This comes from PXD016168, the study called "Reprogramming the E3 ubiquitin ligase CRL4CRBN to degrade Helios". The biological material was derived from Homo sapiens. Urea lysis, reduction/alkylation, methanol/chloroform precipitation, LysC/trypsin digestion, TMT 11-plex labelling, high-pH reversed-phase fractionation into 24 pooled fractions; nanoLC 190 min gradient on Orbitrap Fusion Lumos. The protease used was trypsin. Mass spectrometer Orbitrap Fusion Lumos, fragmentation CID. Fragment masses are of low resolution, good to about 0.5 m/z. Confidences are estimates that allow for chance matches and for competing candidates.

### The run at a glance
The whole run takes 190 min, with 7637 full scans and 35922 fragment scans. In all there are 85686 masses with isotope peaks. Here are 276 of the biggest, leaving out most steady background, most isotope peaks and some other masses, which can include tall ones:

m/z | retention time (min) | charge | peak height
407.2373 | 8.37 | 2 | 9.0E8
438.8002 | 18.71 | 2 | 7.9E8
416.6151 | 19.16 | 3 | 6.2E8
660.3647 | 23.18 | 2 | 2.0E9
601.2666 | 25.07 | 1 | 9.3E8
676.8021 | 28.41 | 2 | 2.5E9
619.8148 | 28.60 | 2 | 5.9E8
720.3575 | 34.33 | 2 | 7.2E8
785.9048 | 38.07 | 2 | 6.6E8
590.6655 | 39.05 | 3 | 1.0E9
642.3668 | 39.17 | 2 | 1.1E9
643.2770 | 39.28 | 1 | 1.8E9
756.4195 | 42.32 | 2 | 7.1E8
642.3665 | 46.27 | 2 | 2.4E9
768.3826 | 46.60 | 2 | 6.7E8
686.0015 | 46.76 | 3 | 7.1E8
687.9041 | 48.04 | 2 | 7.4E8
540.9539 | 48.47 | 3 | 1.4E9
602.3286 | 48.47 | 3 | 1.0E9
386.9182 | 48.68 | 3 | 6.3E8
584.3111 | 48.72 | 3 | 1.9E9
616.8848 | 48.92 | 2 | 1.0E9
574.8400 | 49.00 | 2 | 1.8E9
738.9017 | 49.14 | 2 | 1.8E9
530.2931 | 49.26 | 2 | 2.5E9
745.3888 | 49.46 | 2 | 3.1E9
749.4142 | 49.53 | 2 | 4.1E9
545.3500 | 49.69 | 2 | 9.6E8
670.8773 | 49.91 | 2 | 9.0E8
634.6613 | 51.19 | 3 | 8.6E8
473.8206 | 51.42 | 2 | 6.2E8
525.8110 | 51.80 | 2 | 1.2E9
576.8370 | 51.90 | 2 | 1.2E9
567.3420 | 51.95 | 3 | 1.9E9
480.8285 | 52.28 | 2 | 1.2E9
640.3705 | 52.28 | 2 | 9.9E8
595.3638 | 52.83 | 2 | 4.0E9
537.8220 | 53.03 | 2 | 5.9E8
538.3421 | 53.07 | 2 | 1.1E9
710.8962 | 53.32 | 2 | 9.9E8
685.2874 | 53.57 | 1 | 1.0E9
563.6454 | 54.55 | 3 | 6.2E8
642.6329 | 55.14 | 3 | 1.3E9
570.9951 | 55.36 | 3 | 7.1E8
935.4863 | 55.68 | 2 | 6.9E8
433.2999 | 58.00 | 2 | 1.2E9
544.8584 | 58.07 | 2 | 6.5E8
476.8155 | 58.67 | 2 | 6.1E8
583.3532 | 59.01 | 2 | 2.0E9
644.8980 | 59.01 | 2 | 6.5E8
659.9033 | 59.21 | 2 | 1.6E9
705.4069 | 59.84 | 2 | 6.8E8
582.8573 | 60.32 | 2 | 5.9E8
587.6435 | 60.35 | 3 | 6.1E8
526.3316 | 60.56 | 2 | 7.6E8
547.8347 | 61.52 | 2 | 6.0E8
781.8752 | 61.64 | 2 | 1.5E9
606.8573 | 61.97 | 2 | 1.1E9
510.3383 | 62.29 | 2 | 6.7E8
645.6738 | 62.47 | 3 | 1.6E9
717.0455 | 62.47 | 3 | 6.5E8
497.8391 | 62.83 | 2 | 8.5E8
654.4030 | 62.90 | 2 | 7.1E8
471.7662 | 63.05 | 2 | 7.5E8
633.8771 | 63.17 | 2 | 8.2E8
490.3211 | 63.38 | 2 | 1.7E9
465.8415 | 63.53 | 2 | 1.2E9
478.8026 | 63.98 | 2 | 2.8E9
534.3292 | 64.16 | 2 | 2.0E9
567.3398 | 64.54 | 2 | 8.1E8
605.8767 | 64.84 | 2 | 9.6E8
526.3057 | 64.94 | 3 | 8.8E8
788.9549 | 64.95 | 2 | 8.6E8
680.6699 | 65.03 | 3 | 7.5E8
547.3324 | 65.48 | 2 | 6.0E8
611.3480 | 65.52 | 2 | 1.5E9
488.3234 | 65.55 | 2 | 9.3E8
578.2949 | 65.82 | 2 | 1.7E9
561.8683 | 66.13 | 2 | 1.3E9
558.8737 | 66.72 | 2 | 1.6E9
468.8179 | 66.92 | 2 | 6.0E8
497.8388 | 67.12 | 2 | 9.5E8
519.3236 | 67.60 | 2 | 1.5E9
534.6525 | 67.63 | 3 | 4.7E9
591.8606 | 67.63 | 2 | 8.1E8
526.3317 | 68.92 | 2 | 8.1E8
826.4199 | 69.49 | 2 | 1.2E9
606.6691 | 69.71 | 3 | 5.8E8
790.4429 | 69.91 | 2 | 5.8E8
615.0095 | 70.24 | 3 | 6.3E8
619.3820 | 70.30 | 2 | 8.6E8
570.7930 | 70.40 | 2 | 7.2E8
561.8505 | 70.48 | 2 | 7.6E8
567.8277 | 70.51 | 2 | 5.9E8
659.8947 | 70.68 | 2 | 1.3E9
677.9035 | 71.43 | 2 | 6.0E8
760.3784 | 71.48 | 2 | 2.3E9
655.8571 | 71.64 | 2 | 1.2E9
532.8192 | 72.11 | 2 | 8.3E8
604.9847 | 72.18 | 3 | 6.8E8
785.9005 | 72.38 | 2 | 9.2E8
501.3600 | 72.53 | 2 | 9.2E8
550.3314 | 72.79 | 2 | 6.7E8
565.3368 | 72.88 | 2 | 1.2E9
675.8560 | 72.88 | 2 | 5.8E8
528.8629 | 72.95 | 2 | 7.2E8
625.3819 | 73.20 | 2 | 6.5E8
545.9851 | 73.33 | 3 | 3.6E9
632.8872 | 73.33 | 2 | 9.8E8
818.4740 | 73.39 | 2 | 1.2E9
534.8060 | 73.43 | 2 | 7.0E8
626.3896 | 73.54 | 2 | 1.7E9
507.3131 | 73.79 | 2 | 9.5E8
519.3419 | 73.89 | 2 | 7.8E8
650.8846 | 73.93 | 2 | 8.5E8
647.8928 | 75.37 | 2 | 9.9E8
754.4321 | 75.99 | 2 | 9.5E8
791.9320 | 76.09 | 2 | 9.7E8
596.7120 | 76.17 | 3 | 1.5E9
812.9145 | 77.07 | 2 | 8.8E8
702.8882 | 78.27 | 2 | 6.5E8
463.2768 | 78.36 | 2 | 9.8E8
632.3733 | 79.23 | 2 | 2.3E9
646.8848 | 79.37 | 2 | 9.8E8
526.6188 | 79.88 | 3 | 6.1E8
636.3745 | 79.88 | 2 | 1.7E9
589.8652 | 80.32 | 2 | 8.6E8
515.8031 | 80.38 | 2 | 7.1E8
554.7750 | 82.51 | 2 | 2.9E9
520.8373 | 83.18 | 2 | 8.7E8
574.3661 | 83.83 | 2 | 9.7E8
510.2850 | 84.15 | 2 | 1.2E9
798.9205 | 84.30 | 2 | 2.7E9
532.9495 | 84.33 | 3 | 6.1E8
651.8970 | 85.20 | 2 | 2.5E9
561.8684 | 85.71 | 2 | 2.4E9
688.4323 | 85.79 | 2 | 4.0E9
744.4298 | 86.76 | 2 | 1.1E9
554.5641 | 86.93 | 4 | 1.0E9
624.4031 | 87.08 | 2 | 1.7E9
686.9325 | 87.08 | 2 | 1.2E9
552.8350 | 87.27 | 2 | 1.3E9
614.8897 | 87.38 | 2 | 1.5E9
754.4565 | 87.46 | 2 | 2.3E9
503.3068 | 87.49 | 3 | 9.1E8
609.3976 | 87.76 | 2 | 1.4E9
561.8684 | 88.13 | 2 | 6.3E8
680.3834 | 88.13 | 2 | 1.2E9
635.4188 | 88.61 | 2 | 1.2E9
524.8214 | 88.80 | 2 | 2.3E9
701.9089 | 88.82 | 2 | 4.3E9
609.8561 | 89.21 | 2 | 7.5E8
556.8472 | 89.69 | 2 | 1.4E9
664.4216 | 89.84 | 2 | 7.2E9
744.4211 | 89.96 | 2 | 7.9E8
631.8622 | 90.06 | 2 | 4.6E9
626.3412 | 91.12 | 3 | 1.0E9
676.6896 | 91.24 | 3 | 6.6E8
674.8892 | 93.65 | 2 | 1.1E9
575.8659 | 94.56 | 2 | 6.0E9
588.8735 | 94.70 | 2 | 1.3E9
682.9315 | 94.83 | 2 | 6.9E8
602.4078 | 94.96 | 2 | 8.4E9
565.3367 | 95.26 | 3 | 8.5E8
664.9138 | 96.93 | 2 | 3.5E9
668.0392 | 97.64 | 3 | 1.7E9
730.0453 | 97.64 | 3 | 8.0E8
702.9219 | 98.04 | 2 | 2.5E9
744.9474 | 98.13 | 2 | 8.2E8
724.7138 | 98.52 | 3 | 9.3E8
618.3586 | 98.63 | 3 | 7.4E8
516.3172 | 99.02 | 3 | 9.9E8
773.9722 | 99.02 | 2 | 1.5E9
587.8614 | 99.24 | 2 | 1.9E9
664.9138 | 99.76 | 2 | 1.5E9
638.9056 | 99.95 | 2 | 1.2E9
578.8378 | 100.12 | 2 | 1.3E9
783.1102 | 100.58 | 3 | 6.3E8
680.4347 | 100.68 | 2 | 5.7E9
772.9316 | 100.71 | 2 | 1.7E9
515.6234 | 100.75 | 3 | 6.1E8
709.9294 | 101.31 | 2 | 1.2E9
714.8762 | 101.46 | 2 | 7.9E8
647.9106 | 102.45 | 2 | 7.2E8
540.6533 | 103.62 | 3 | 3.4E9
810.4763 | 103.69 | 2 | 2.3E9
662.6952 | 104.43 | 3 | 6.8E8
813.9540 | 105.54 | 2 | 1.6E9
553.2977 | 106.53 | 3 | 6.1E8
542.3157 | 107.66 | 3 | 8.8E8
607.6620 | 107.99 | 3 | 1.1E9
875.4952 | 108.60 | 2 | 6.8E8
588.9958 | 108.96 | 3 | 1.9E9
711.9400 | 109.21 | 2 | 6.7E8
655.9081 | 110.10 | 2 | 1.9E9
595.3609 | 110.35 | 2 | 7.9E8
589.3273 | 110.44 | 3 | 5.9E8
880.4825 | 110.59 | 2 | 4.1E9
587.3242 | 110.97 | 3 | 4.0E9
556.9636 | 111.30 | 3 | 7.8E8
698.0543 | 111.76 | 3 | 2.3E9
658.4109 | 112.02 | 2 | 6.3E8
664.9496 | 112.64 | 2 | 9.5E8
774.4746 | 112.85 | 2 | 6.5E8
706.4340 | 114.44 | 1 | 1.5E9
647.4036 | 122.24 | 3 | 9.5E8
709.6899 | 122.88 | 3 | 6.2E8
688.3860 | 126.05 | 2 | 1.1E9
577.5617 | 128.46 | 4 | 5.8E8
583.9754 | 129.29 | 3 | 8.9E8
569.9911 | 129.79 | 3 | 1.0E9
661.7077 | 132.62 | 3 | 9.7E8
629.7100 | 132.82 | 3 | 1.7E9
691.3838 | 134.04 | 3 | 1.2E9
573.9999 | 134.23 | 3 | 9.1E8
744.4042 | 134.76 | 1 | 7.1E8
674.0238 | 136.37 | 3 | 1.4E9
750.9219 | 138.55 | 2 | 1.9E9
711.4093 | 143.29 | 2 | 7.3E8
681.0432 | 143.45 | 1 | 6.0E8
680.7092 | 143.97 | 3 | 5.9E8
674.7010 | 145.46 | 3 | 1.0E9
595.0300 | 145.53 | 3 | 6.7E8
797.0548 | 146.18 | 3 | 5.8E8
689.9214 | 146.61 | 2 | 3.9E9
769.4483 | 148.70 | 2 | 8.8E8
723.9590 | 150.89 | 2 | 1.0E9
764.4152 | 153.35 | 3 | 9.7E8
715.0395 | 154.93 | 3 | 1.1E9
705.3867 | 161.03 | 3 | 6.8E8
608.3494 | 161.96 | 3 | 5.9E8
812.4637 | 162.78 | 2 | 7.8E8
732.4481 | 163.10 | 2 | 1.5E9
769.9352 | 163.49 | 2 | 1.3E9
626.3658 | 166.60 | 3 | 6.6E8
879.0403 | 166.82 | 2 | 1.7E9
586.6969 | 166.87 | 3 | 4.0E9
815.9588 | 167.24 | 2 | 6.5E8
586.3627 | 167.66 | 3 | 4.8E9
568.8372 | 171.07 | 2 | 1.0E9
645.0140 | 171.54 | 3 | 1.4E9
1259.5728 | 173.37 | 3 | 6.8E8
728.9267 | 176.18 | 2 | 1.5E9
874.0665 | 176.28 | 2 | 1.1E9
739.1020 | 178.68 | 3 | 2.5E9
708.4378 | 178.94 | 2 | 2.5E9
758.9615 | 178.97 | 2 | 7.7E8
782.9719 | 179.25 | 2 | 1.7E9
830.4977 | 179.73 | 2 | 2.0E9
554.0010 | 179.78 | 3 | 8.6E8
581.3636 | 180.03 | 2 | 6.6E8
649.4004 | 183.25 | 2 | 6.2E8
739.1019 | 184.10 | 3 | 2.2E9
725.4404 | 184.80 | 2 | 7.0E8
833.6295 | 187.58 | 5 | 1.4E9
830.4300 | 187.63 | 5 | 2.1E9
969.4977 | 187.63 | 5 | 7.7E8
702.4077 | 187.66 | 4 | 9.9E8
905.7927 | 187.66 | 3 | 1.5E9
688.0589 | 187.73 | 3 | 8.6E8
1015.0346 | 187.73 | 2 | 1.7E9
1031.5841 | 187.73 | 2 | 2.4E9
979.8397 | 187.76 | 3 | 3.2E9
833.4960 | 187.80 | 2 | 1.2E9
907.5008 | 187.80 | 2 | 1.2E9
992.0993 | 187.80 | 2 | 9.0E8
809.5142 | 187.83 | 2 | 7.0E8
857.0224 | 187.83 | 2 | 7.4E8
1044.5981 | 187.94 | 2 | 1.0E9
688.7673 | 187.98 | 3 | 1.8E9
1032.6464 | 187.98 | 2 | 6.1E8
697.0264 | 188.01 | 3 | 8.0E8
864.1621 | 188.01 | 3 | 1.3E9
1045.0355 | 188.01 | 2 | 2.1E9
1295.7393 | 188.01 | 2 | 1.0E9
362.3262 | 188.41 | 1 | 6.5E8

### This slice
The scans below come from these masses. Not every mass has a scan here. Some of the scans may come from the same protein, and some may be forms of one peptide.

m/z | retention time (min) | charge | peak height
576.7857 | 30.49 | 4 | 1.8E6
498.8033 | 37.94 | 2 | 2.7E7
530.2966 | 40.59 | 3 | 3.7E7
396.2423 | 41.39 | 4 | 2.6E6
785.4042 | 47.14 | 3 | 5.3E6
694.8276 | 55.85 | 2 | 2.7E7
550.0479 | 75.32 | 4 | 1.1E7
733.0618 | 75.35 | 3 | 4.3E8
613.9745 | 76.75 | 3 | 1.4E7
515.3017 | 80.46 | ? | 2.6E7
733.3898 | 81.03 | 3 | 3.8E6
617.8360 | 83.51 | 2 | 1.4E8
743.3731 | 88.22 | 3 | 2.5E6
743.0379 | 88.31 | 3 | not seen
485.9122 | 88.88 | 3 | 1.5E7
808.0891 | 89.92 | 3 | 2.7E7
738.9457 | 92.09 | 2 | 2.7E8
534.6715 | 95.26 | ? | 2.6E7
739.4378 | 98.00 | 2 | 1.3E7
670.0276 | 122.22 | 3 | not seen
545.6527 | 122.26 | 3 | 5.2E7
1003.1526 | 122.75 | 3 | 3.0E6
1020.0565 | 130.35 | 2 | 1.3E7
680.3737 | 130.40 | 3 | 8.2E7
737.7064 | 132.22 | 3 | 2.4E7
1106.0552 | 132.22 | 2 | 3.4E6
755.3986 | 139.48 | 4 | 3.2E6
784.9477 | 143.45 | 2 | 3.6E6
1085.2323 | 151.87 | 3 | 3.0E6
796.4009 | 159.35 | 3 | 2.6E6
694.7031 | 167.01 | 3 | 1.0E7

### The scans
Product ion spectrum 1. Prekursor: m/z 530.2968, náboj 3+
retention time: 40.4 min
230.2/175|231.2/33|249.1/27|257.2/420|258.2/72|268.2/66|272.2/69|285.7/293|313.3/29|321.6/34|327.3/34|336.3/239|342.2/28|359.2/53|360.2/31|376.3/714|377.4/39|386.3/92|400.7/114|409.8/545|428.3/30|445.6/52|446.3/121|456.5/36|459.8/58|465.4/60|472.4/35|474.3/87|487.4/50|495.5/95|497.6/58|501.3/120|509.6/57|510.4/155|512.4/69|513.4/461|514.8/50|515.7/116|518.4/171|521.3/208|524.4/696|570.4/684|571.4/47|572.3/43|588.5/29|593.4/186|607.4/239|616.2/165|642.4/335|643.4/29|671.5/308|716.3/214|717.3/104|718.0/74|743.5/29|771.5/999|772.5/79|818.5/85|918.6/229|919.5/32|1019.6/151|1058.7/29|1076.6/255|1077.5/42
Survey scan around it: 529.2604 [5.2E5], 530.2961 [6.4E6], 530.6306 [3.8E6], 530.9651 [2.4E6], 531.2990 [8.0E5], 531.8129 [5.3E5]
Sequence: [+229.1629]-ESPVEFTGHK[+229.1629]
Confidence: 99%
What each peak is:
* 771.5 = b5
* 376.3 = y1
* 570.4 = y3
* 409.8 = y5^2
* 513.4 = y2
* 257.2 = y2^2
* 642.4 = b4
* 671.5 = y4
* 285.7 = y3^2
* 1076.6 = b8
* 336.3 = y4^2
* 918.6 = b6
* 616.2 = y9^2
* 510.4 = b7^2
* 1019.6 = b7
* 446.3 = b2
* 501.3 = b7-H2O^2
* 386.3 = b5^2
* 474.3 = y6^2
* 818.5 = y5
* 772.5 = b5 iso1
* 465.4 = y6-H2O^2
* 459.8 = b6^2
* 359.2 = b1
* 571.4 = y3 iso1
* 1077.5 = b8 iso1
* 919.5 = b6 iso1
* 428.3 = b2-H2O
* 1058.7 = b8-H2O
* 643.4 = b4 iso1

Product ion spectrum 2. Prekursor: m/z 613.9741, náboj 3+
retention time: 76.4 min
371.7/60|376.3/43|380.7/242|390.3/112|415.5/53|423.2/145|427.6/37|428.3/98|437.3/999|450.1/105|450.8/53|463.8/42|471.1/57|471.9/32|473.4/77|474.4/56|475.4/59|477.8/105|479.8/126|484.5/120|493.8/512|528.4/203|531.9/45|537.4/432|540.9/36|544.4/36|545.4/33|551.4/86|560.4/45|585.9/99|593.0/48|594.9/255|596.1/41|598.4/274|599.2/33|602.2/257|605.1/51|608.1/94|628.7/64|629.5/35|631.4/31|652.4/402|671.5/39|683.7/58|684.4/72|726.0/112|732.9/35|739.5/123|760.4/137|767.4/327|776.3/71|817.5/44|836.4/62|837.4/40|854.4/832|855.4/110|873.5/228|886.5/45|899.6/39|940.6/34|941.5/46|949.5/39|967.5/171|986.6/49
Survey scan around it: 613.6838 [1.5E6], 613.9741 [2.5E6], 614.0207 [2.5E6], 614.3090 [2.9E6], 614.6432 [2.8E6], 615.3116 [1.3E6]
Sequence: [+229.1629]-HYTELLSDDFTNR
Confidence: 99%
What each peak is:
* 437.3 = b5^2
* 854.4 = y7
* 493.8 = b6^2
* 537.4 = y4
* 652.4 = y5
* 767.4 = y6
* 594.9 = b8^2
* 380.7 = b4^2
* 873.5 = b5
* 528.4 = b7-H2O^2
* 967.5 = y8
* 760.4 = b4
* 484.5 = y8^2
* 726.0 = b10^2
* 390.3 = y3
* 855.4 = y7 iso1
* 585.9 = b8-H2O^2
* 608.1 = parent-H2O^3
* 986.6 = b6
* 949.5 = y8-H2O
* 540.9 = y9^2
* 631.4 = b3

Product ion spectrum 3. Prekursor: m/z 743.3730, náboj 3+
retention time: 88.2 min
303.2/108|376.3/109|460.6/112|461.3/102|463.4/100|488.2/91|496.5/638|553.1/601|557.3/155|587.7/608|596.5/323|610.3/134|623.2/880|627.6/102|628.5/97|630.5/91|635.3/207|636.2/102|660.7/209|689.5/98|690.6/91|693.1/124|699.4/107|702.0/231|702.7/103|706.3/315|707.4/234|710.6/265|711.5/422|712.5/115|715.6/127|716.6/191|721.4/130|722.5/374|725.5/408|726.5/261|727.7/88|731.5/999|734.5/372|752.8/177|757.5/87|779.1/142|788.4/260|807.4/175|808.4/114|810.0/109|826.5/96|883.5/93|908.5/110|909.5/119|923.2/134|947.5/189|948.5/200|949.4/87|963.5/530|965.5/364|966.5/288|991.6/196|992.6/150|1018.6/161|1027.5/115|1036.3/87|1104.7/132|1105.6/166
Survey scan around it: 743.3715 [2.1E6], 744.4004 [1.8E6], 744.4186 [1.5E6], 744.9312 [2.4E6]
Sequence: [+229.1629]-NNIADYALSAGTTAM[+15.9949]NAQR isolated at M+1
Confidence: 95%
What each peak is:
* 623.2 = b10-H2O^2
* 496.5 = b7^2
* 587.7 = b9-H2O^2
* 965.5 = y9
* 596.5 = b9^2
* 706.3 = y6
* 660.7 = b11^2
* 635.3 = y5
* 991.6 = b7
* 807.4 = y7
* 992.6 = b7 iso1
* 1104.7 = b8
* 808.4 = y7 iso1
* 908.5 = y8
* 303.2 = y2
* 636.2 = y5 iso1
* 488.2 = y4
* 1036.3 = y10
* 757.5 = b5

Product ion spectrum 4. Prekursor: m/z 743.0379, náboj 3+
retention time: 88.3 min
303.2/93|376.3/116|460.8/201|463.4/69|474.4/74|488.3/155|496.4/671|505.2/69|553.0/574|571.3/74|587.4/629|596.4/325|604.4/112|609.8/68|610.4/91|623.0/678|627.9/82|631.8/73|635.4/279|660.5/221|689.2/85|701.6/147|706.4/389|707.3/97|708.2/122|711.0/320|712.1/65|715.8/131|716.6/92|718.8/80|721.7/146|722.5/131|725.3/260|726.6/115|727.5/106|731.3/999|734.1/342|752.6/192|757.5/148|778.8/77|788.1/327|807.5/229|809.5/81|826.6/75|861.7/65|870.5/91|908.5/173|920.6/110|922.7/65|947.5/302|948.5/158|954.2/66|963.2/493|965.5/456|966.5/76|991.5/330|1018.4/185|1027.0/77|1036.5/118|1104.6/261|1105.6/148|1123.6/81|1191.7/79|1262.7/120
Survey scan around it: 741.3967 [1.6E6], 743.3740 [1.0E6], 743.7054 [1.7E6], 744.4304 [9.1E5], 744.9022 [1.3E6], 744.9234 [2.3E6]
Sequence: [+229.1629]-NNIADYALSAGTTAM[+15.9949]NAQR
Confidence: 99%
What each peak is:
* 623.0 = b10-H2O^2
* 496.4 = b7^2
* 587.4 = b9-H2O^2
* 553.0 = b8^2
* 963.2 = b17^2
* 965.5 = y9
* 706.4 = y6
* 991.5 = b7
* 788.1 = b14-H2O^2
* 596.4 = b9^2
* 711.0 = b12^2
* 635.4 = y5
* 1104.6 = b8
* 807.5 = y7
* 660.5 = b11^2
* 752.6 = b13-H2O^2
* 908.5 = y8
* 488.3 = y4
* 757.5 = b5
* 1105.6 = b8 iso1
* 1262.7 = b10
* 1036.5 = y10
* 920.6 = b6
* 707.3 = y6 iso1
* 303.2 = y2
* 870.5 = b15^2
* 689.2 = y6-NH3
* 1123.6 = y11
* 1191.7 = b9
* 1027.0 = b18^2
* 966.5 = y9 iso1
* 571.3 = b3
* 474.4 = y9-H2O^2
* 631.8 = b10^2
* 609.8 = y12-H2O^2
* 954.2 = b17-H2O^2
* 861.7 = b15-H2O^2

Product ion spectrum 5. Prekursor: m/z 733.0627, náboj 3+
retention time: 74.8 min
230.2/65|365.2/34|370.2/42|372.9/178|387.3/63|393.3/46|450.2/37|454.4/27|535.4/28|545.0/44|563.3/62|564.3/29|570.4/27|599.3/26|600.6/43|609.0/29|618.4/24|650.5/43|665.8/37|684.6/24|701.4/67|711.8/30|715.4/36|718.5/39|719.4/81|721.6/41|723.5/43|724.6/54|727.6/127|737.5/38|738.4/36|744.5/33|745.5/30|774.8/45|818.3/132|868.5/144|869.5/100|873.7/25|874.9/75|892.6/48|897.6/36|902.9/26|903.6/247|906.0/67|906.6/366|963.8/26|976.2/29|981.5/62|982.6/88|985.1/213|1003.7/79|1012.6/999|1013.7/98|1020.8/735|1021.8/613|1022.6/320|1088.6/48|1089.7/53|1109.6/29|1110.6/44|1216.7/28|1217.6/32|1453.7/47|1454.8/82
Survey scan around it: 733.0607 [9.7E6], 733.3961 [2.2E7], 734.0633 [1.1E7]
Sequence: [+229.1629]-YGISSMIQSQEK[+229.1629]PDR
Confidence: 99%
What each peak is:
* 372.9 = y4^2
* 868.5 = b6
* 818.3 = y12^2
* 727.6 = b11^2 or y4-NH3
* 869.5 = b6 iso1
* 719.4 = b5-H2O
* 906.0 = b12^2
* 387.3 = y3
* 981.5 = b7
* 563.3 = b3
* 1088.6 = y7
* 1453.7 = b11
* 393.3 = b1
* 545.0 = y7^2
* 650.5 = b4
* 370.2 = y3-NH3
* 737.5 = b5
* 450.2 = b2
* 365.2 = a1
* 744.5 = y4
* 609.0 = y8^2
* 564.3 = b3 iso1
* 1109.6 = b8
* 535.4 = a3
* 1216.7 = y8
* 902.9 = y14^2
* 873.7 = y5

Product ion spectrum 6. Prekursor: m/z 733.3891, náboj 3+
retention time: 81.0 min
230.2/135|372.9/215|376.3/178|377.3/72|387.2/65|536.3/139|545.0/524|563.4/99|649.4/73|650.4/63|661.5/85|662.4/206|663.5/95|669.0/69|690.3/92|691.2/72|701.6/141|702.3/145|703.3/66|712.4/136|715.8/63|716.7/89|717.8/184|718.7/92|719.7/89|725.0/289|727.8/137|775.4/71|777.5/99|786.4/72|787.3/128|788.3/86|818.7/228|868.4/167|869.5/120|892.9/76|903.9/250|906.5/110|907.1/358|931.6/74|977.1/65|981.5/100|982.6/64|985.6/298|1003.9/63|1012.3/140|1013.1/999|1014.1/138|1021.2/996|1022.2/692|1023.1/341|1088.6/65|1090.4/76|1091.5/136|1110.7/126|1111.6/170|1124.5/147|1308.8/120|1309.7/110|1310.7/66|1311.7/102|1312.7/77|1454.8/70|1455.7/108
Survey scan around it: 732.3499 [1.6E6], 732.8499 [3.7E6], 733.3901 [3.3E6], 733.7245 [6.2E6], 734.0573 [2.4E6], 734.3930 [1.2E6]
Relative to scan 5, the neutral mass is about 0.98 Da heavier. Shared peaks include that scan's b6, b7, b12^2, y3, y4^2, y7, y7^2 and y12^2.
Sequence: [+229.1629]-YGISSMIQ[+0.9840]SQEK[+229.1629]PDR
Confidence: 95%
What each peak is:
* 545.0 = y7^2
* 903.9 = y14^2
* 818.7 = y12^2
* 372.9 = y4^2
* 868.4 = b6
* 1012.3 = b14^2
* 1110.7 = b8
* 869.5 = b6 iso1
* 906.5 = b12^2
* 981.5 = b7
* 563.4 = b3
* 1454.8 = b11
* 387.2 = y3
* 1088.6 = y7
* 982.6 = b7 iso1

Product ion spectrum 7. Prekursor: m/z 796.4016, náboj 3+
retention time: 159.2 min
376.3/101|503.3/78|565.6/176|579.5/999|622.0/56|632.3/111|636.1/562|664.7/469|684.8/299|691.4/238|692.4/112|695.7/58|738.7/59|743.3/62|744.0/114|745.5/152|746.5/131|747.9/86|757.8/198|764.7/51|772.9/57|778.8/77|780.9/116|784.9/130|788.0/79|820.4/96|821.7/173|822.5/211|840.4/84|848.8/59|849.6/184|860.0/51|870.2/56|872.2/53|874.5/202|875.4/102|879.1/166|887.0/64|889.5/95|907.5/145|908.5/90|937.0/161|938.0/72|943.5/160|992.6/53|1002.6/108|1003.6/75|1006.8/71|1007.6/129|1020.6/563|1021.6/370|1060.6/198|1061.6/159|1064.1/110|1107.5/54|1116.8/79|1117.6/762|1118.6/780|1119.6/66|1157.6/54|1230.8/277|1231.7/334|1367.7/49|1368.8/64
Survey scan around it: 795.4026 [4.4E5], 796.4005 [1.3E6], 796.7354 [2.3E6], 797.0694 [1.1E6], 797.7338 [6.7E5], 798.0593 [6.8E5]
Sequence: [+229.1629]-QSMDESLHLGWELEQISR
Confidence: 99%
What each peak is:
* 579.5 = b8^2
* 1117.6 = y9
* 1020.6 = b7
* 636.1 = b9^2
* 664.7 = b10^2
* 1021.6 = b7 iso1
* 684.8 = y11^2
* 1230.8 = y10
* 691.4 = b4
* 874.5 = y7
* 757.8 = b11^2
* 1060.6 = y8
* 1061.6 = y8 iso1
* 745.5 = y6
* 907.5 = b6
* 692.4 = b4 iso1
* 632.3 = y5
* 1002.6 = b7-H2O
* 875.4 = y7 iso1
* 820.4 = b5
* 889.5 = b6-H2O
* 908.5 = b6 iso1
* 503.3 = y4
* 1157.6 = b8
* 992.6 = a7
* 1367.7 = y11

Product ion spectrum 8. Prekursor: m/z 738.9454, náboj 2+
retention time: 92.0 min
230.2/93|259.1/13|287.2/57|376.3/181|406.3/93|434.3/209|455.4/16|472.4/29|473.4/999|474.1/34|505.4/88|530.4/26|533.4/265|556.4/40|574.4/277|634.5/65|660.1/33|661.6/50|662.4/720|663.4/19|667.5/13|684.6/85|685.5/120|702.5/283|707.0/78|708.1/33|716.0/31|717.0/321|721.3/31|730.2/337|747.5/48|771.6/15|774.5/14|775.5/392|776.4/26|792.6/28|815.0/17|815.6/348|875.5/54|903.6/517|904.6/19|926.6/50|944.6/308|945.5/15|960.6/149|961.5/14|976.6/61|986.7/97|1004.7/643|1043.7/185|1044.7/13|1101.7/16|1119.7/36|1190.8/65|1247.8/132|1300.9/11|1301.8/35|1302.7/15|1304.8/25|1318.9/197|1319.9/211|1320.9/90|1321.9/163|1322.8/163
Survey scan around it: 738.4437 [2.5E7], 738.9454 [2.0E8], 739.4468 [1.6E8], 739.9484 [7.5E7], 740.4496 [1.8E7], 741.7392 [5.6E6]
Sequence: [+229.1629]-GFVEIQTPK[+229.1629]
Confidence: 99%
What each peak is:
* 473.4 = y2
* 662.4 = b4
* 1004.7 = b7
* 903.6 = b6
* 775.5 = b5
* 815.6 = y5
* 730.2 = parent-H2O^2
* 944.6 = y6
* 702.5 = y4
* 574.4 = y3
* 533.4 = b3
* 434.3 = b2
* 1043.7 = y7
* 376.3 = y1
* 685.5 = y4-NH3
* 986.7 = b7-H2O
* 406.3 = a2
* 505.4 = a3
* 634.5 = a4
* 1190.8 = y8
* 976.6 = a7
* 287.2 = b1
* 875.5 = a6
* 926.6 = y6-H2O
* 747.5 = a5
* 556.4 = y3-H2O
* 776.4 = b5 iso1
* 904.6 = b6 iso1
* 663.4 = b4 iso1
* 1101.7 = b8
* 455.4 = y2-H2O
* 945.5 = y6 iso1
* 1044.7 = y7 iso1

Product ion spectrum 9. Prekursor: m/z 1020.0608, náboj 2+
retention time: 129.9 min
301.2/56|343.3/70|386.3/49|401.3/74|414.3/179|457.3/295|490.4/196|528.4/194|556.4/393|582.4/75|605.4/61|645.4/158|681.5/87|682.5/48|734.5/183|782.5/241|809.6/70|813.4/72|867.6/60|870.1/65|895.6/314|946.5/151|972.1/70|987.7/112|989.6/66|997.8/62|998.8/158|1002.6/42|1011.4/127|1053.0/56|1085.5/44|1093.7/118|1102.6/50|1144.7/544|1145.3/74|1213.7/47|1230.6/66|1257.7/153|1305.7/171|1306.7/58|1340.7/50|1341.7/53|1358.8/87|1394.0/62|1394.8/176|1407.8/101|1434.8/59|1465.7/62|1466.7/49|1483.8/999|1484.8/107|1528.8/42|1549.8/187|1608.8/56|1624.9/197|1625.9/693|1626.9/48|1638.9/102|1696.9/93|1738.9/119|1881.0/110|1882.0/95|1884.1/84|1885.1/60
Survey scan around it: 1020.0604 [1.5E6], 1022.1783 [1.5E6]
Sequence: [+229.1629]-INVPELPTPDEDNK[+229.1629]
Confidence: 99%
What each peak is:
* 1483.8 = y11
* 1144.7 = y8
* 556.4 = b3
* 895.6 = b6
* 457.3 = b2
* 782.5 = b5
* 490.4 = y2
* 528.4 = a3
* 1549.8 = b12
* 734.5 = y4
* 1305.7 = b10
* 1257.7 = y9
* 946.5 = y6
* 1011.4 = parent-H2O^2
* 1093.7 = b8
* 1484.8 = y11 iso1
* 1696.9 = y13
* 343.3 = b1
* 1465.7 = y11-H2O
* 605.4 = y3
* 867.6 = a6
* 1434.8 = b11
* 1306.7 = b10 iso1

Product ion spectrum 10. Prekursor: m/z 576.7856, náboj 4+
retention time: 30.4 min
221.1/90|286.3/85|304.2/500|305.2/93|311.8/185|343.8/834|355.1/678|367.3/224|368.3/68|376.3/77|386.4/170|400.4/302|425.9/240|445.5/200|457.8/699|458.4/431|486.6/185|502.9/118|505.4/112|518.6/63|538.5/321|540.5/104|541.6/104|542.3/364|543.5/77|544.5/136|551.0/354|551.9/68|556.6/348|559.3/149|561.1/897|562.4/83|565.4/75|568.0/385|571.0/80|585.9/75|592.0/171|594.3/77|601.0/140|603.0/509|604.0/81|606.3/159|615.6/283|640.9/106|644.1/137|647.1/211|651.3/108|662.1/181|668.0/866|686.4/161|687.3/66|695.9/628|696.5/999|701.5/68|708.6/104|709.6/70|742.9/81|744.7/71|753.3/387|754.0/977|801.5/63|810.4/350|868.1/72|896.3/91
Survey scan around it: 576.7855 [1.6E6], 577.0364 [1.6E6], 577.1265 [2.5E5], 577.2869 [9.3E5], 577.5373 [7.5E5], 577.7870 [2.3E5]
Sequence: [+229.1629]-HM[+15.9949]GDLN[+0.9840]GEEADK[+229.1629]LDER
Confidence: 98%
What each peak is:
* 343.8 = b4^2
* 457.8 = b6^2
* 695.9 = y10^2
* 603.0 = y8^2
* 304.2 = y2
* 753.3 = y11^2
* 551.0 = b8^2
* 810.4 = y12^2
* 538.5 = y7^2
* 400.4 = b5^2
* 615.6 = b9^2
* 367.3 = b1
* 445.5 = y5^2 or y9^3
* 486.6 = b7^2
* 686.4 = b4
* 606.3 = b9-H2O^2
* 502.9 = y6^2 or y11^3
* 540.5 = y12^3
* 708.6 = b11^2
* 896.3 = y14^2 or b6-H2O
* 286.3 = b3^2 or y2-H2O
* 368.3 = b1 iso1
* 687.3 = b4 iso1

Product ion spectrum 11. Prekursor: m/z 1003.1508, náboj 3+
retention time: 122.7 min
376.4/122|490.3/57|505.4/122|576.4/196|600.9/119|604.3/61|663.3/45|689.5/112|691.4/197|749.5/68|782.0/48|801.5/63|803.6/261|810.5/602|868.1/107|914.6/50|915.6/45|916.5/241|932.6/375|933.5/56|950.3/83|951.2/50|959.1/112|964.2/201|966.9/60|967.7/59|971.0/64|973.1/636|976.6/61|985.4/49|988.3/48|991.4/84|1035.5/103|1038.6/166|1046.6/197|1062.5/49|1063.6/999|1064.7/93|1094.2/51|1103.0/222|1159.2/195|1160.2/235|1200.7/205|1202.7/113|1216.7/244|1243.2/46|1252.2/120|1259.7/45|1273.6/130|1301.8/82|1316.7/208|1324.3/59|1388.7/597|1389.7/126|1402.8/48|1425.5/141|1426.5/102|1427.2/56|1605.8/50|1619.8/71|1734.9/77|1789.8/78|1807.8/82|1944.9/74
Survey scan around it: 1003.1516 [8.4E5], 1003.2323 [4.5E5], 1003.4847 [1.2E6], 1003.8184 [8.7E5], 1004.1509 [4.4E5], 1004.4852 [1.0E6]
Sequence: [+229.1629]-MENSPQFPIDGC[+57.0215]TTHMENLAEK[+229.1629]
Confidence: 99%
What each peak is:
* 1063.6 = y7
* 973.1 = y15^2 or b15^2
* 810.5 = y12^2
* 1388.7 = b10
* 932.6 = y6
* 803.6 = y5
* 1216.7 = b19^2
* 916.5 = b6
* 1160.2 = b18^2
* 1103.0 = b17^2
* 1316.7 = b21^2
* 1200.7 = y8
* 964.2 = b15-H2O^2 or y15-H2O^2
* 1046.6 = y16^2 or y7-NH3
* 691.4 = b4
* 576.4 = y3 or a3
* 1159.2 = y18^2
* 1038.6 = b16^2
* 1273.6 = b9
* 1389.7 = b10 iso1
* 376.4 = y1
* 505.4 = y2
* 1252.2 = b20^2
* 600.9 = y8^2
* 1202.7 = y19^2
* 689.5 = y4
* 868.1 = y13^2
* 1035.5 = a7
* 1064.7 = y7 iso1
* 1807.8 = b14
* 1301.8 = y9
* 1789.8 = b14-H2O
* 1734.9 = y13
* 1619.8 = y12
* 801.5 = y12-H2O^2
* 604.3 = b3
* 1324.3 = y21^2
* 490.3 = b2
* 933.5 = y6 iso1
* 1094.2 = b17-H2O^2
* 914.6 = y6-H2O
* 1605.8 = b12
* 782.0 = y11^2
* 1402.8 = y10
* 1243.2 = b20-H2O^2
* 1259.7 = y20^2

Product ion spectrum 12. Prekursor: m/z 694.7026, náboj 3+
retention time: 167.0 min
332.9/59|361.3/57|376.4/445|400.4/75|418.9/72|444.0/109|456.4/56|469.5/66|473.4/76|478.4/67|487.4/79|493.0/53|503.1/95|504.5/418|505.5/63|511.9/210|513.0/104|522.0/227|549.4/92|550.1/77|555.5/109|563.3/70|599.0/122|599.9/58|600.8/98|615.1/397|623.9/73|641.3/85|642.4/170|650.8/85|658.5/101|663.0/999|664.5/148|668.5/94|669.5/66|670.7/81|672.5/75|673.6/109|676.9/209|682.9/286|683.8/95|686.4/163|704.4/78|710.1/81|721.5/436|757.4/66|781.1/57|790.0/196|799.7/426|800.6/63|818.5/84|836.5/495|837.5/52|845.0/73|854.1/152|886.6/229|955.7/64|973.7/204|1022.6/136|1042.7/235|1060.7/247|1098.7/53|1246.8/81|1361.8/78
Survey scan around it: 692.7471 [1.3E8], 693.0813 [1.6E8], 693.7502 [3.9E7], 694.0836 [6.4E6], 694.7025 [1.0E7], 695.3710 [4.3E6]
Sequence: [+229.1629]-LLTEISSSWDGC[+57.0215]QK[+229.1629]
Confidence: 99%
What each peak is:
* 836.5 = y5
* 376.4 = y1
* 721.5 = y4
* 799.7 = b5
* 504.5 = y2
* 615.1 = b9-H2O^2
* 1060.7 = b8
* 1042.7 = b8-H2O
* 886.6 = b6
* 522.0 = b8-H2O^2
* 511.9 = y6^2
* 973.7 = b7
* 790.0 = b12^2
* 642.4 = y9^2
* 686.4 = b4
* 854.1 = b13^2
* 664.5 = y3
* 1022.6 = y6
* 599.0 = y8^2
* 555.5 = y7^2
* 444.0 = b6^2
* 658.5 = a4
* 668.5 = b4-H2O
* 818.5 = y5-H2O
* 710.1 = b11^2
* 1246.8 = b9
* 704.4 = y4-NH3
* 1361.8 = b10
* 672.5 = b10-H2O^2
* 400.4 = b5^2
* 845.0 = b13-H2O^2
* 623.9 = b9^2
* 418.9 = y5^2
* 478.4 = b7-H2O^2
* 955.7 = b7-H2O
* 505.5 = y2 iso1
* 800.6 = b5 iso1
* 332.9 = y3^2
* 361.3 = y4^2
* 781.1 = b12-H2O^2
* 456.4 = b2
* 837.5 = y5 iso1

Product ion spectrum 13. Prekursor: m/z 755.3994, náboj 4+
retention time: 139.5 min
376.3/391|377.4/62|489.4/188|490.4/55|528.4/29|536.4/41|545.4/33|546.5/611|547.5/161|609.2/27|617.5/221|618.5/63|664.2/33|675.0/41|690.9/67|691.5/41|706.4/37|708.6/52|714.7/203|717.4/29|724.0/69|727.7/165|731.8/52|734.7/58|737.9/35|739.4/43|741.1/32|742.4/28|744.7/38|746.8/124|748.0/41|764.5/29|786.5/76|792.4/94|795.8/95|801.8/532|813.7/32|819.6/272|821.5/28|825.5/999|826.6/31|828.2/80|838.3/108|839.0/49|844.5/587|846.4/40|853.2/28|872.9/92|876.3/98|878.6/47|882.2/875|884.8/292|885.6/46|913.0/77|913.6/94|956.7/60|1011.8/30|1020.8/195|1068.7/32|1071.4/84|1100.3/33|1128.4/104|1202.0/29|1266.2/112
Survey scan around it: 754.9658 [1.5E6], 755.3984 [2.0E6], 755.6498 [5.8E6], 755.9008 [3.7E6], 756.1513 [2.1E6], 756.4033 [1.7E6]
Sequence: [+229.1629]-EVQTVSEHIQNC[+57.0215]LGSQTGGFAGIK[+229.1629]
Confidence: 99%
What each peak is:
* 546.5 = y3
* 376.3 = y1
* 884.8 = b13^2
* 617.5 = y4
* 1020.8 = b16^2
* 489.4 = y2
* 547.5 = y3 iso1
* 1128.4 = b19^2
* 1071.4 = b17^2
* 828.2 = b12^2
* 913.0 = b14^2
* 786.5 = b5
* 618.5 = y4 iso1
* 377.4 = y1 iso1
* 956.7 = b15^2
* 878.6 = y7
* 764.5 = y5
* 528.4 = y3-H2O
* 821.5 = y6

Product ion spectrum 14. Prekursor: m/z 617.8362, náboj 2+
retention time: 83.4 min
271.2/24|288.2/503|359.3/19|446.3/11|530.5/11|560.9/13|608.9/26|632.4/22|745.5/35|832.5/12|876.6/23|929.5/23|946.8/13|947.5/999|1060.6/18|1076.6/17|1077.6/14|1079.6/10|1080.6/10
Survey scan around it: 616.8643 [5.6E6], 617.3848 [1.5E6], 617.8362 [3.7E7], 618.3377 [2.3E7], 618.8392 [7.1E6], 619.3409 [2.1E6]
Sequence: [+229.1629]-ESWISDIR
Confidence: 99%
What each peak is:
* 947.5 = b6
* 288.2 = y2
* 745.5 = b4
* 608.9 = parent-H2O^2
* 271.2 = y2-NH3
* 929.5 = b6-H2O
* 876.6 = y7
* 632.4 = b3
* 359.3 = b1
* 1060.6 = b7
* 832.5 = b5
* 446.3 = b2

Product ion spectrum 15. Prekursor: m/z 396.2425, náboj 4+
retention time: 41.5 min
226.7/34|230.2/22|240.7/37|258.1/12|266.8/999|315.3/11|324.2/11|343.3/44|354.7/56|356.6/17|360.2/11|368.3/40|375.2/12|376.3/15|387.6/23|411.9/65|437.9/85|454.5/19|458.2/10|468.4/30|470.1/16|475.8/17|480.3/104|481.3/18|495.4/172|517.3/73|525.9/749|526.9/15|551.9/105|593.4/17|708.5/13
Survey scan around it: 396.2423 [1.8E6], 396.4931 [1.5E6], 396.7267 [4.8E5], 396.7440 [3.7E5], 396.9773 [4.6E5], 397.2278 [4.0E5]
Sequence: [+229.1629]-IHLDNLDK[+229.1629]R
Confidence: 99%
What each peak is:
* 266.8 = y2^2
* 525.9 = b7^2
* 495.4 = y6^2
* 551.9 = y7^2
* 480.3 = b2
* 437.9 = y5^2
* 411.9 = b5^2
* 354.7 = b4^2
* 343.3 = b1
* 368.3 = y7^3
* 240.7 = b2^2
* 468.4 = b6^2
* 481.3 = b2 iso1

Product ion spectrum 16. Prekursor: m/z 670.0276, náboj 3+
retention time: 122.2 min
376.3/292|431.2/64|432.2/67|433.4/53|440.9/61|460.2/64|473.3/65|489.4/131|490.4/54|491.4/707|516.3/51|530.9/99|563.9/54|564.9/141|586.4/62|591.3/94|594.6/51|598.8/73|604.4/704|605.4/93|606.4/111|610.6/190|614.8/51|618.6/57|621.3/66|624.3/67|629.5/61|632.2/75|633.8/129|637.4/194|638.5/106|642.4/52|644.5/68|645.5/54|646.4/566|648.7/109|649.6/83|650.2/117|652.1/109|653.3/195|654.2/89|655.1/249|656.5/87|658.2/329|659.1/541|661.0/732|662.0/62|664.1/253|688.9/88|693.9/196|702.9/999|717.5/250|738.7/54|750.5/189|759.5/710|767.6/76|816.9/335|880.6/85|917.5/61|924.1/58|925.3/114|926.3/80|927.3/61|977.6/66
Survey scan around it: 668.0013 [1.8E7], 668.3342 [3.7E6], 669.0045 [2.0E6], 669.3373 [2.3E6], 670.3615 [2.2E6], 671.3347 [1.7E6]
Sequence: EK[+229.1629]YDTDFYILDK[+229.1629]
Confidence: 98%
What each peak is:
* 702.9 = b9^2
* 759.5 = b10^2
* 491.4 = y2 or b6^2
* 604.4 = y3
* 646.4 = b8^2
* 816.9 = b11^2
* 376.3 = y1
* 664.1 = parent-H2O^3
* 717.5 = y4
* 693.9 = b9-H2O^2
* 637.4 = b8-H2O^2
* 750.5 = b10-H2O^2
* 564.9 = b7^2
* 605.4 = y3 iso1
* 880.6 = y5
* 473.3 = y2-H2O
* 586.4 = y3-H2O
* 440.9 = y5^2

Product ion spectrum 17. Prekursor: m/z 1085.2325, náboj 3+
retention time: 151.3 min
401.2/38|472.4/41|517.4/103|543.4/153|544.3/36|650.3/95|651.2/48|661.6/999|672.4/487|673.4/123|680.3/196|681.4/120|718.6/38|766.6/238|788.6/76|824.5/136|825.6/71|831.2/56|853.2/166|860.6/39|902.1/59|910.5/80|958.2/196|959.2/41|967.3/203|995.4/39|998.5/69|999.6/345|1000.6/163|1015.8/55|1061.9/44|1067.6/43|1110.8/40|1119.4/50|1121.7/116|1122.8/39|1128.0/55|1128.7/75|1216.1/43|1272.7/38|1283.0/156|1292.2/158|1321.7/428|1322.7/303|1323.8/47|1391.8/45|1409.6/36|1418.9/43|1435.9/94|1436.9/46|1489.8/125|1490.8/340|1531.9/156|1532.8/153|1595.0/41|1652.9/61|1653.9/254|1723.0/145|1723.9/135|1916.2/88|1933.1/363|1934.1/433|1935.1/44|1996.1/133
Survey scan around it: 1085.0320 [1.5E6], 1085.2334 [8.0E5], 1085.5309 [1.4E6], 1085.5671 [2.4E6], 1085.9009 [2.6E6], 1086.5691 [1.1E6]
Sequence: [+229.1629]-LEAPPSPSLGSGLGTEPLPPQPTEPSSPER
Confidence: 90%
What each peak is:
* 661.6 = y12^2
* 672.4 = y6
* 1934.1 = b18 iso1
* 1321.7 = y12
* 1933.1 = b18
* 999.6 = y9
* 766.6 = y14^2
* 967.3 = b18^2
* 958.2 = b18-H2O^2 or y18-NH3^2
* 853.2 = b16-H2O^2
* 1000.6 = y9 iso1
* 1283.0 = b24-H2O^2
* 1531.9 = y14
* 543.4 = b3
* 1532.8 = y14 iso1
* 1723.0 = b16
* 824.5 = b6
* 1723.9 = b16 iso1
* 673.4 = y6 iso1
* 1121.7 = b9
* 1435.9 = b13
* 788.6 = b15-H2O^2
* 825.6 = b6 iso1
* 831.2 = y15^2
* 1015.8 = b19^2
* 1128.0 = b21^2
* 1119.4 = b21-H2O^2
* 1436.9 = b13 iso1
* 1391.8 = y28^2
* 472.4 = b2
* 995.4 = y19^2
* 1122.8 = b9 iso1
* 544.3 = b3 iso1

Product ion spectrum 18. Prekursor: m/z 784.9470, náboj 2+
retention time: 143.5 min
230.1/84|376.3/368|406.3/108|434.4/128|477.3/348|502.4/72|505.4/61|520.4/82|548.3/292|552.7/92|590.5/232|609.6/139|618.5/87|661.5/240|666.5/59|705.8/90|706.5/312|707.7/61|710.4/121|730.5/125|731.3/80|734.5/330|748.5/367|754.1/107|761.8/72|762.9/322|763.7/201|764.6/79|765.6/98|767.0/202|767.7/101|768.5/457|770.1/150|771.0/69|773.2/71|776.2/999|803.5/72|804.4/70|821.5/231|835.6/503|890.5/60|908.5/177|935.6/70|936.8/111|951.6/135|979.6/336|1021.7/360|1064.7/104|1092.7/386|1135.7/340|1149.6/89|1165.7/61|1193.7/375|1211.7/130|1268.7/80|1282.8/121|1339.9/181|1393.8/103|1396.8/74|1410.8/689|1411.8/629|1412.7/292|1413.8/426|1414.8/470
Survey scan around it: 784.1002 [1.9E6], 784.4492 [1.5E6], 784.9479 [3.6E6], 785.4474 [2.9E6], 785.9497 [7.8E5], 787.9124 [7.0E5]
Sequence: [+229.1629]-GFNWSSALTK[+229.1629]
Confidence: 99%
What each peak is:
* 776.2 = parent-H2O^2
* 835.6 = y6
* 1092.7 = b8
* 1193.7 = b9
* 376.3 = y1
* 748.5 = y5
* 1021.7 = y7
* 477.3 = y2
* 1135.7 = y8
* 979.6 = b7
* 734.5 = b4
* 706.5 = a4
* 548.3 = b3
* 661.5 = y4
* 590.5 = y3
* 821.5 = b5
* 908.5 = b6
* 951.6 = a7
* 434.4 = b2
* 730.5 = y5-H2O
* 1282.8 = y9
* 406.3 = a2
* 520.4 = a3
* 803.5 = b5-H2O
* 502.4 = y7-H2O^2
* 1165.7 = a9
* 890.5 = b6-H2O

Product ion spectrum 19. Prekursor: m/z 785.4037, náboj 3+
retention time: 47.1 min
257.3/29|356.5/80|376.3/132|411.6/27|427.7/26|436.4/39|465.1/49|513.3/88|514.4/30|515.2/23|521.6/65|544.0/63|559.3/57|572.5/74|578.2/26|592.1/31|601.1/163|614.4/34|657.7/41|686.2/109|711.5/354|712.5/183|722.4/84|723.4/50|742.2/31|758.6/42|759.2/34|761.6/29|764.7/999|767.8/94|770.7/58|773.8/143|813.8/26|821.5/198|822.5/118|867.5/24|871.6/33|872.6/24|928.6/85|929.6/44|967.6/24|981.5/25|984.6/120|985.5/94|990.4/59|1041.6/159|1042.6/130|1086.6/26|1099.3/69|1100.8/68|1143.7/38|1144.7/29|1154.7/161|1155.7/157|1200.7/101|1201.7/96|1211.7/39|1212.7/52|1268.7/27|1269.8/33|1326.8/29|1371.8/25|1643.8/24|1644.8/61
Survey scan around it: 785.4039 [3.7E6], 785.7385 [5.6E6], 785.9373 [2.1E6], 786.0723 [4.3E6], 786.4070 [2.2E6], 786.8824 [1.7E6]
Sequence: [+229.1629]-SNQYVYGIGGGTGC[+57.0215]PTHK[+229.1629]
Confidence: 99%
What each peak is:
* 711.5 = y4
* 821.5 = b5
* 712.5 = y4 iso1
* 601.1 = y10^2
* 1154.7 = b8
* 1041.6 = b7
* 376.3 = y1
* 1042.6 = b7 iso1
* 984.6 = b6
* 686.2 = y12^2
* 1200.7 = y10
* 1201.7 = y10 iso1
* 985.5 = b6 iso1
* 767.8 = y13^2
* 513.3 = y2
* 928.6 = y6
* 722.4 = b4
* 356.5 = y4^2
* 572.5 = y9^2
* 544.0 = y8^2
* 559.3 = b3
* 723.4 = b4 iso1
* 929.6 = y6 iso1
* 758.6 = y13-H2O^2
* 657.7 = y11^2
* 1211.7 = b9
* 436.4 = y5^2
* 1143.7 = y9
* 614.4 = y3
* 871.6 = y5
* 514.4 = y2 iso1
* 1144.7 = y9 iso1
* 257.3 = y2^2
* 1268.7 = b10
* 1086.6 = y8
* 1643.8 = b14
* 967.6 = b6-NH3

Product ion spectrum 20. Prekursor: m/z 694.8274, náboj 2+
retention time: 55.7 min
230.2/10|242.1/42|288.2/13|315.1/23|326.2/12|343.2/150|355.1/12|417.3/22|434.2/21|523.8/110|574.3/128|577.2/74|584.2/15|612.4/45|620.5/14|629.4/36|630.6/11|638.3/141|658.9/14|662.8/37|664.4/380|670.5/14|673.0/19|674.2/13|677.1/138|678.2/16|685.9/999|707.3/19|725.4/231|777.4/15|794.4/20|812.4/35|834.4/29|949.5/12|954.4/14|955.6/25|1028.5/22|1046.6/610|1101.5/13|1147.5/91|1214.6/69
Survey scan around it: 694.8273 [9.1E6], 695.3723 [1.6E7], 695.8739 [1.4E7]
Sequence: [+42.0106]-AQTPDGISC[+57.0215]ELR
Confidence: 99%
What each peak is:
* 685.9 = parent-H2O^2
* 1046.6 = y9
* 664.4 = y5
* 725.4 = b7
* 343.2 = b3
* 638.3 = y11^2
* 574.3 = y10^2
* 523.8 = y9^2
* 1147.5 = y10
* 577.2 = y4
* 1214.6 = b11
* 612.4 = b6
* 242.1 = b2
* 629.4 = y11-H2O^2
* 812.4 = b8
* 834.4 = y7
* 315.1 = a3
* 417.3 = y3
* 1028.5 = y9-H2O
* 794.4 = b8-H2O
* 954.4 = b9-H2O
* 288.2 = y2
* 326.2 = b3-NH3

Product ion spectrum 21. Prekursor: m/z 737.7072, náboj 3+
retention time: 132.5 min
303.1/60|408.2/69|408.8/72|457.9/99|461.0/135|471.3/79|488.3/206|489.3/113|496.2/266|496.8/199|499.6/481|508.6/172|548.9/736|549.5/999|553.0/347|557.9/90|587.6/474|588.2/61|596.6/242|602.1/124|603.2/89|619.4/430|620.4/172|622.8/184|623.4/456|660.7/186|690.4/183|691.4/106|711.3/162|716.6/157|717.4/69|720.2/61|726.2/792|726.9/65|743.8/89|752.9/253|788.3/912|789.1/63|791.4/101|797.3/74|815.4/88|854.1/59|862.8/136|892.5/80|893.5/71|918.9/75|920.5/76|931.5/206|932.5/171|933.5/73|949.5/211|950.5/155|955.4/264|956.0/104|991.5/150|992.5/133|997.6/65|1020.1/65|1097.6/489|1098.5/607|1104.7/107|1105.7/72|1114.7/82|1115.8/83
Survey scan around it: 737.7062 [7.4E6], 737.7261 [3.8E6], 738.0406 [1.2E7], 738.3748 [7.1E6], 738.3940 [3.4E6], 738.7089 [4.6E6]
Against scan 4, this peptide measures about 15.99 Da lighter. Recurring here: that scan's b7, b8, b8^2, b9^2, b11^2, b12^2, y2 and y4. Shifted by that mass, divided by the ion's charge: scan 4's b15^2 to 862.8, b17^2 to 955.4, y5 to 619.4, y6 to 690.4, y7 to 791.4.
Sequence: [+229.1629]-NNIADYALSAGTTAMNAQR
Confidence: 99%
What each peak is:
* 587.6 = b9-H2O^2
* 619.4 = y5
* 553.0 = b8^2
* 955.4 = b17^2
* 596.6 = b9^2
* 949.5 = y9
* 488.3 = y4
* 660.7 = b11^2
* 690.4 = y6
* 620.4 = y5 iso1
* 711.3 = b12^2
* 950.5 = y9 iso1
* 991.5 = b7
* 862.8 = b15^2
* 1104.7 = b8
* 691.4 = y6 iso1
* 791.4 = y7
* 892.5 = y8
* 471.3 = y4-NH3
* 920.5 = b6
* 1105.7 = b8 iso1
* 303.1 = y2

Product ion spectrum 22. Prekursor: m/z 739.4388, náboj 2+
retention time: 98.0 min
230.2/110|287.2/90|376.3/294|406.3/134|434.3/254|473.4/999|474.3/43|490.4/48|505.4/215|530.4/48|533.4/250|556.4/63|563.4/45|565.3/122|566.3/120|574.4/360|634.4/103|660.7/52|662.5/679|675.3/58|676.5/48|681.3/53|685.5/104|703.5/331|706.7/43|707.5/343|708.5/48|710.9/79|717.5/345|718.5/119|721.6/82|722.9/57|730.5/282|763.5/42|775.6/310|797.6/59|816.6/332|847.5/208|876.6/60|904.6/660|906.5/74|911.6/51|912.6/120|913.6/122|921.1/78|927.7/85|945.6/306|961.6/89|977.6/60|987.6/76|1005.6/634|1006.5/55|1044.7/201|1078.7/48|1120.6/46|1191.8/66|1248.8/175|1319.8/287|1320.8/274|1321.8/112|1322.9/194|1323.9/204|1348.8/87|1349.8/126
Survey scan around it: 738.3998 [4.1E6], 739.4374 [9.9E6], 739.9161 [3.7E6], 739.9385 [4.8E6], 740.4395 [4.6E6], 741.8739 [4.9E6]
Compared with scan 8, the neutral mass is about 0.99 Da heavier. The peaks in common include that scan's b1, b2, b3, b4, b5, y1, y2 and y3.
Sequence: [+229.1629]-GFVEIQ[+0.9840]TPK[+229.1629]
Confidence: 99%
What each peak is:
* 473.4 = y2
* 662.5 = b4
* 904.6 = b6
* 1005.6 = b7
* 574.4 = y3
* 816.6 = y5
* 703.5 = y4
* 775.6 = b5
* 945.6 = y6
* 376.3 = y1
* 730.5 = parent-H2O^2
* 434.3 = b2
* 533.4 = b3
* 505.4 = a3
* 1044.7 = y7
* 406.3 = a2
* 685.5 = y4-H2O
* 634.4 = a4
* 287.2 = b1
* 927.7 = y6-H2O
* 987.6 = b7-H2O
* 1191.8 = y8
* 556.4 = y3-H2O
* 977.6 = a7
* 876.6 = a6
* 1006.5 = b7 iso1
* 474.3 = y2 iso1

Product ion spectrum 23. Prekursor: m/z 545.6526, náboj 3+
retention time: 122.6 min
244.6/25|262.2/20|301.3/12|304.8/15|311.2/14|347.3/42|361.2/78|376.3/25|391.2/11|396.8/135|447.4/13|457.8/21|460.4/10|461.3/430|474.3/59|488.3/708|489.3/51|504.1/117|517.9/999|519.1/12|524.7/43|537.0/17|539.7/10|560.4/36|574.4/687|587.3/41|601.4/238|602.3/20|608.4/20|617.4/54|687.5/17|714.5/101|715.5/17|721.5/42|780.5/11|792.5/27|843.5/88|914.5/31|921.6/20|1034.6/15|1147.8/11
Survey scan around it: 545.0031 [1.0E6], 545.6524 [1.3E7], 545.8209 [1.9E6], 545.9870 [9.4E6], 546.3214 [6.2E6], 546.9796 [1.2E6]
Sequence: [+229.1629]-HLAGLAELLPESR
Confidence: 99%
What each peak is:
* 517.9 = b8^2
* 488.3 = y4
* 574.4 = b9^2
* 461.3 = b7^2
* 601.4 = y5
* 396.8 = b6^2
* 714.5 = y6
* 843.5 = y7
* 361.2 = b5^2
* 489.3 = y4 iso1
* 721.5 = b5
* 914.5 = y8
* 792.5 = b6
* 244.6 = y4^2
* 457.8 = y8^2
* 921.6 = b7
* 608.4 = b4
* 262.2 = y2
* 602.3 = y5 iso1
* 715.5 = y6 iso1
* 1034.6 = b8
* 1147.8 = b9
* 391.2 = y3

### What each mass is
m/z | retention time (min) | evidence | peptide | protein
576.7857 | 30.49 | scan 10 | [+229.1629]-HM[+15.9949]GDLN[+0.9840]GEEADK[+229.1629]LDER | MDN1
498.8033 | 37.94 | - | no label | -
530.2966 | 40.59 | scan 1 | [+229.1629]-ESPVEFTGHK[+229.1629] | NOL9
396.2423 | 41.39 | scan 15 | [+229.1629]-IHLDNLDK[+229.1629]R | MDN1
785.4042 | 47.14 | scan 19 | [+229.1629]-SNQYVYGIGGGTGC[+57.0215]PTHK[+229.1629] | TNKS
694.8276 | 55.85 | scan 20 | [+42.0106]-AQTPDGISC[+57.0215]ELR | CARMIL2
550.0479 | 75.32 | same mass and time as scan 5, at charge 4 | [+229.1629]-YGISSMIQSQEK[+229.1629]PDR | DARS1
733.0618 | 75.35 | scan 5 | [+229.1629]-YGISSMIQSQEK[+229.1629]PDR | DARS1
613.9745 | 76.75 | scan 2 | [+229.1629]-HYTELLSDDFTNR | CHTF18
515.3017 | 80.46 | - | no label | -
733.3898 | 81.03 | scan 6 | [+229.1629]-YGISSMIQ[+0.9840]SQEK[+229.1629]PDR | DARS1
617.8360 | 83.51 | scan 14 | [+229.1629]-ESWISDIR | CORO7 (or a close relative)
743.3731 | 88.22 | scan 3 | [+229.1629]-NNIADYALSAGTTAM[+15.9949]NAQR isolated at M+1 | MDN1
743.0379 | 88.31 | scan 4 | [+229.1629]-NNIADYALSAGTTAM[+15.9949]NAQR | MDN1
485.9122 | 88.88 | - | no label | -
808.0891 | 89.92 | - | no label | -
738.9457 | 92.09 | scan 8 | [+229.1629]-GFVEIQTPK[+229.1629] | DARS1
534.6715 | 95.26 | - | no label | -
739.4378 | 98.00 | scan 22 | [+229.1629]-GFVEIQ[+0.9840]TPK[+229.1629] | DARS1
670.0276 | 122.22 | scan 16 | EK[+229.1629]YDTDFYILDK[+229.1629] | DARS1
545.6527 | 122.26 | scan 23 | [+229.1629]-HLAGLAELLPESR | MDN1
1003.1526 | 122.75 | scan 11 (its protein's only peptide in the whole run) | [+229.1629]-MENSPQFPIDGC[+57.0215]TTHMENLAEK[+229.1629] | CNNM4 (rests on one peptide)
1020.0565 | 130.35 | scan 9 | [+229.1629]-INVPELPTPDEDNK[+229.1629] | ZW10
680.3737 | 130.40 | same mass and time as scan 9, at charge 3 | [+229.1629]-INVPELPTPDEDNK[+229.1629] | ZW10
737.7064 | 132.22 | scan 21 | [+229.1629]-NNIADYALSAGTTAMNAQR | MDN1
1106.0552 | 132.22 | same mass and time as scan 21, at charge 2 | [+229.1629]-NNIADYALSAGTTAMNAQR | MDN1
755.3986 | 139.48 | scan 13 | [+229.1629]-EVQTVSEHIQNC[+57.0215]LGSQTGGFAGIK[+229.1629] | MDN1
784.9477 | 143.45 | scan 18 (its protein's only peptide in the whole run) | [+229.1629]-GFNWSSALTK[+229.1629] | ZNF100 (rests on one peptide)
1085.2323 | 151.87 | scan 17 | [+229.1629]-LEAPPSPSLGSGLGTEPLPPQPTEPSSPER | CARMIL2
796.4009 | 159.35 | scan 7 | [+229.1629]-QSMDESLHLGWELEQISR | CCDC88A
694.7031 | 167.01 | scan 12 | [+229.1629]-LLTEISSSWDGC[+57.0215]QK[+229.1629] | MDN1

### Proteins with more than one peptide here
- Scans 3, 4, 10, 12, 13, 15, 21 and 23: 6 peptides of Midasin (MDN1, Q9NU22). These scans cover residues 471-479, 1720-1738, 2773-2796, 3142-3154, 4181-4194 and 4762-4777 of its 5596 residues.
- Scans 5, 6, 8, 16 and 22: 3 peptides of Aspartate--tRNA ligase, cytoplasmic (DARS1, P14868). These scans cover residues 29-43, 214-222 and 382-393 of its 501 residues.
- Scans 17 and 20: 2 peptides of Capping protein, Arp2/3 and myosin-I linker protein 2 (CARMIL2, Q6F5E8). These scans cover residues 2-13 and 1390-1419 of its 1435 residues.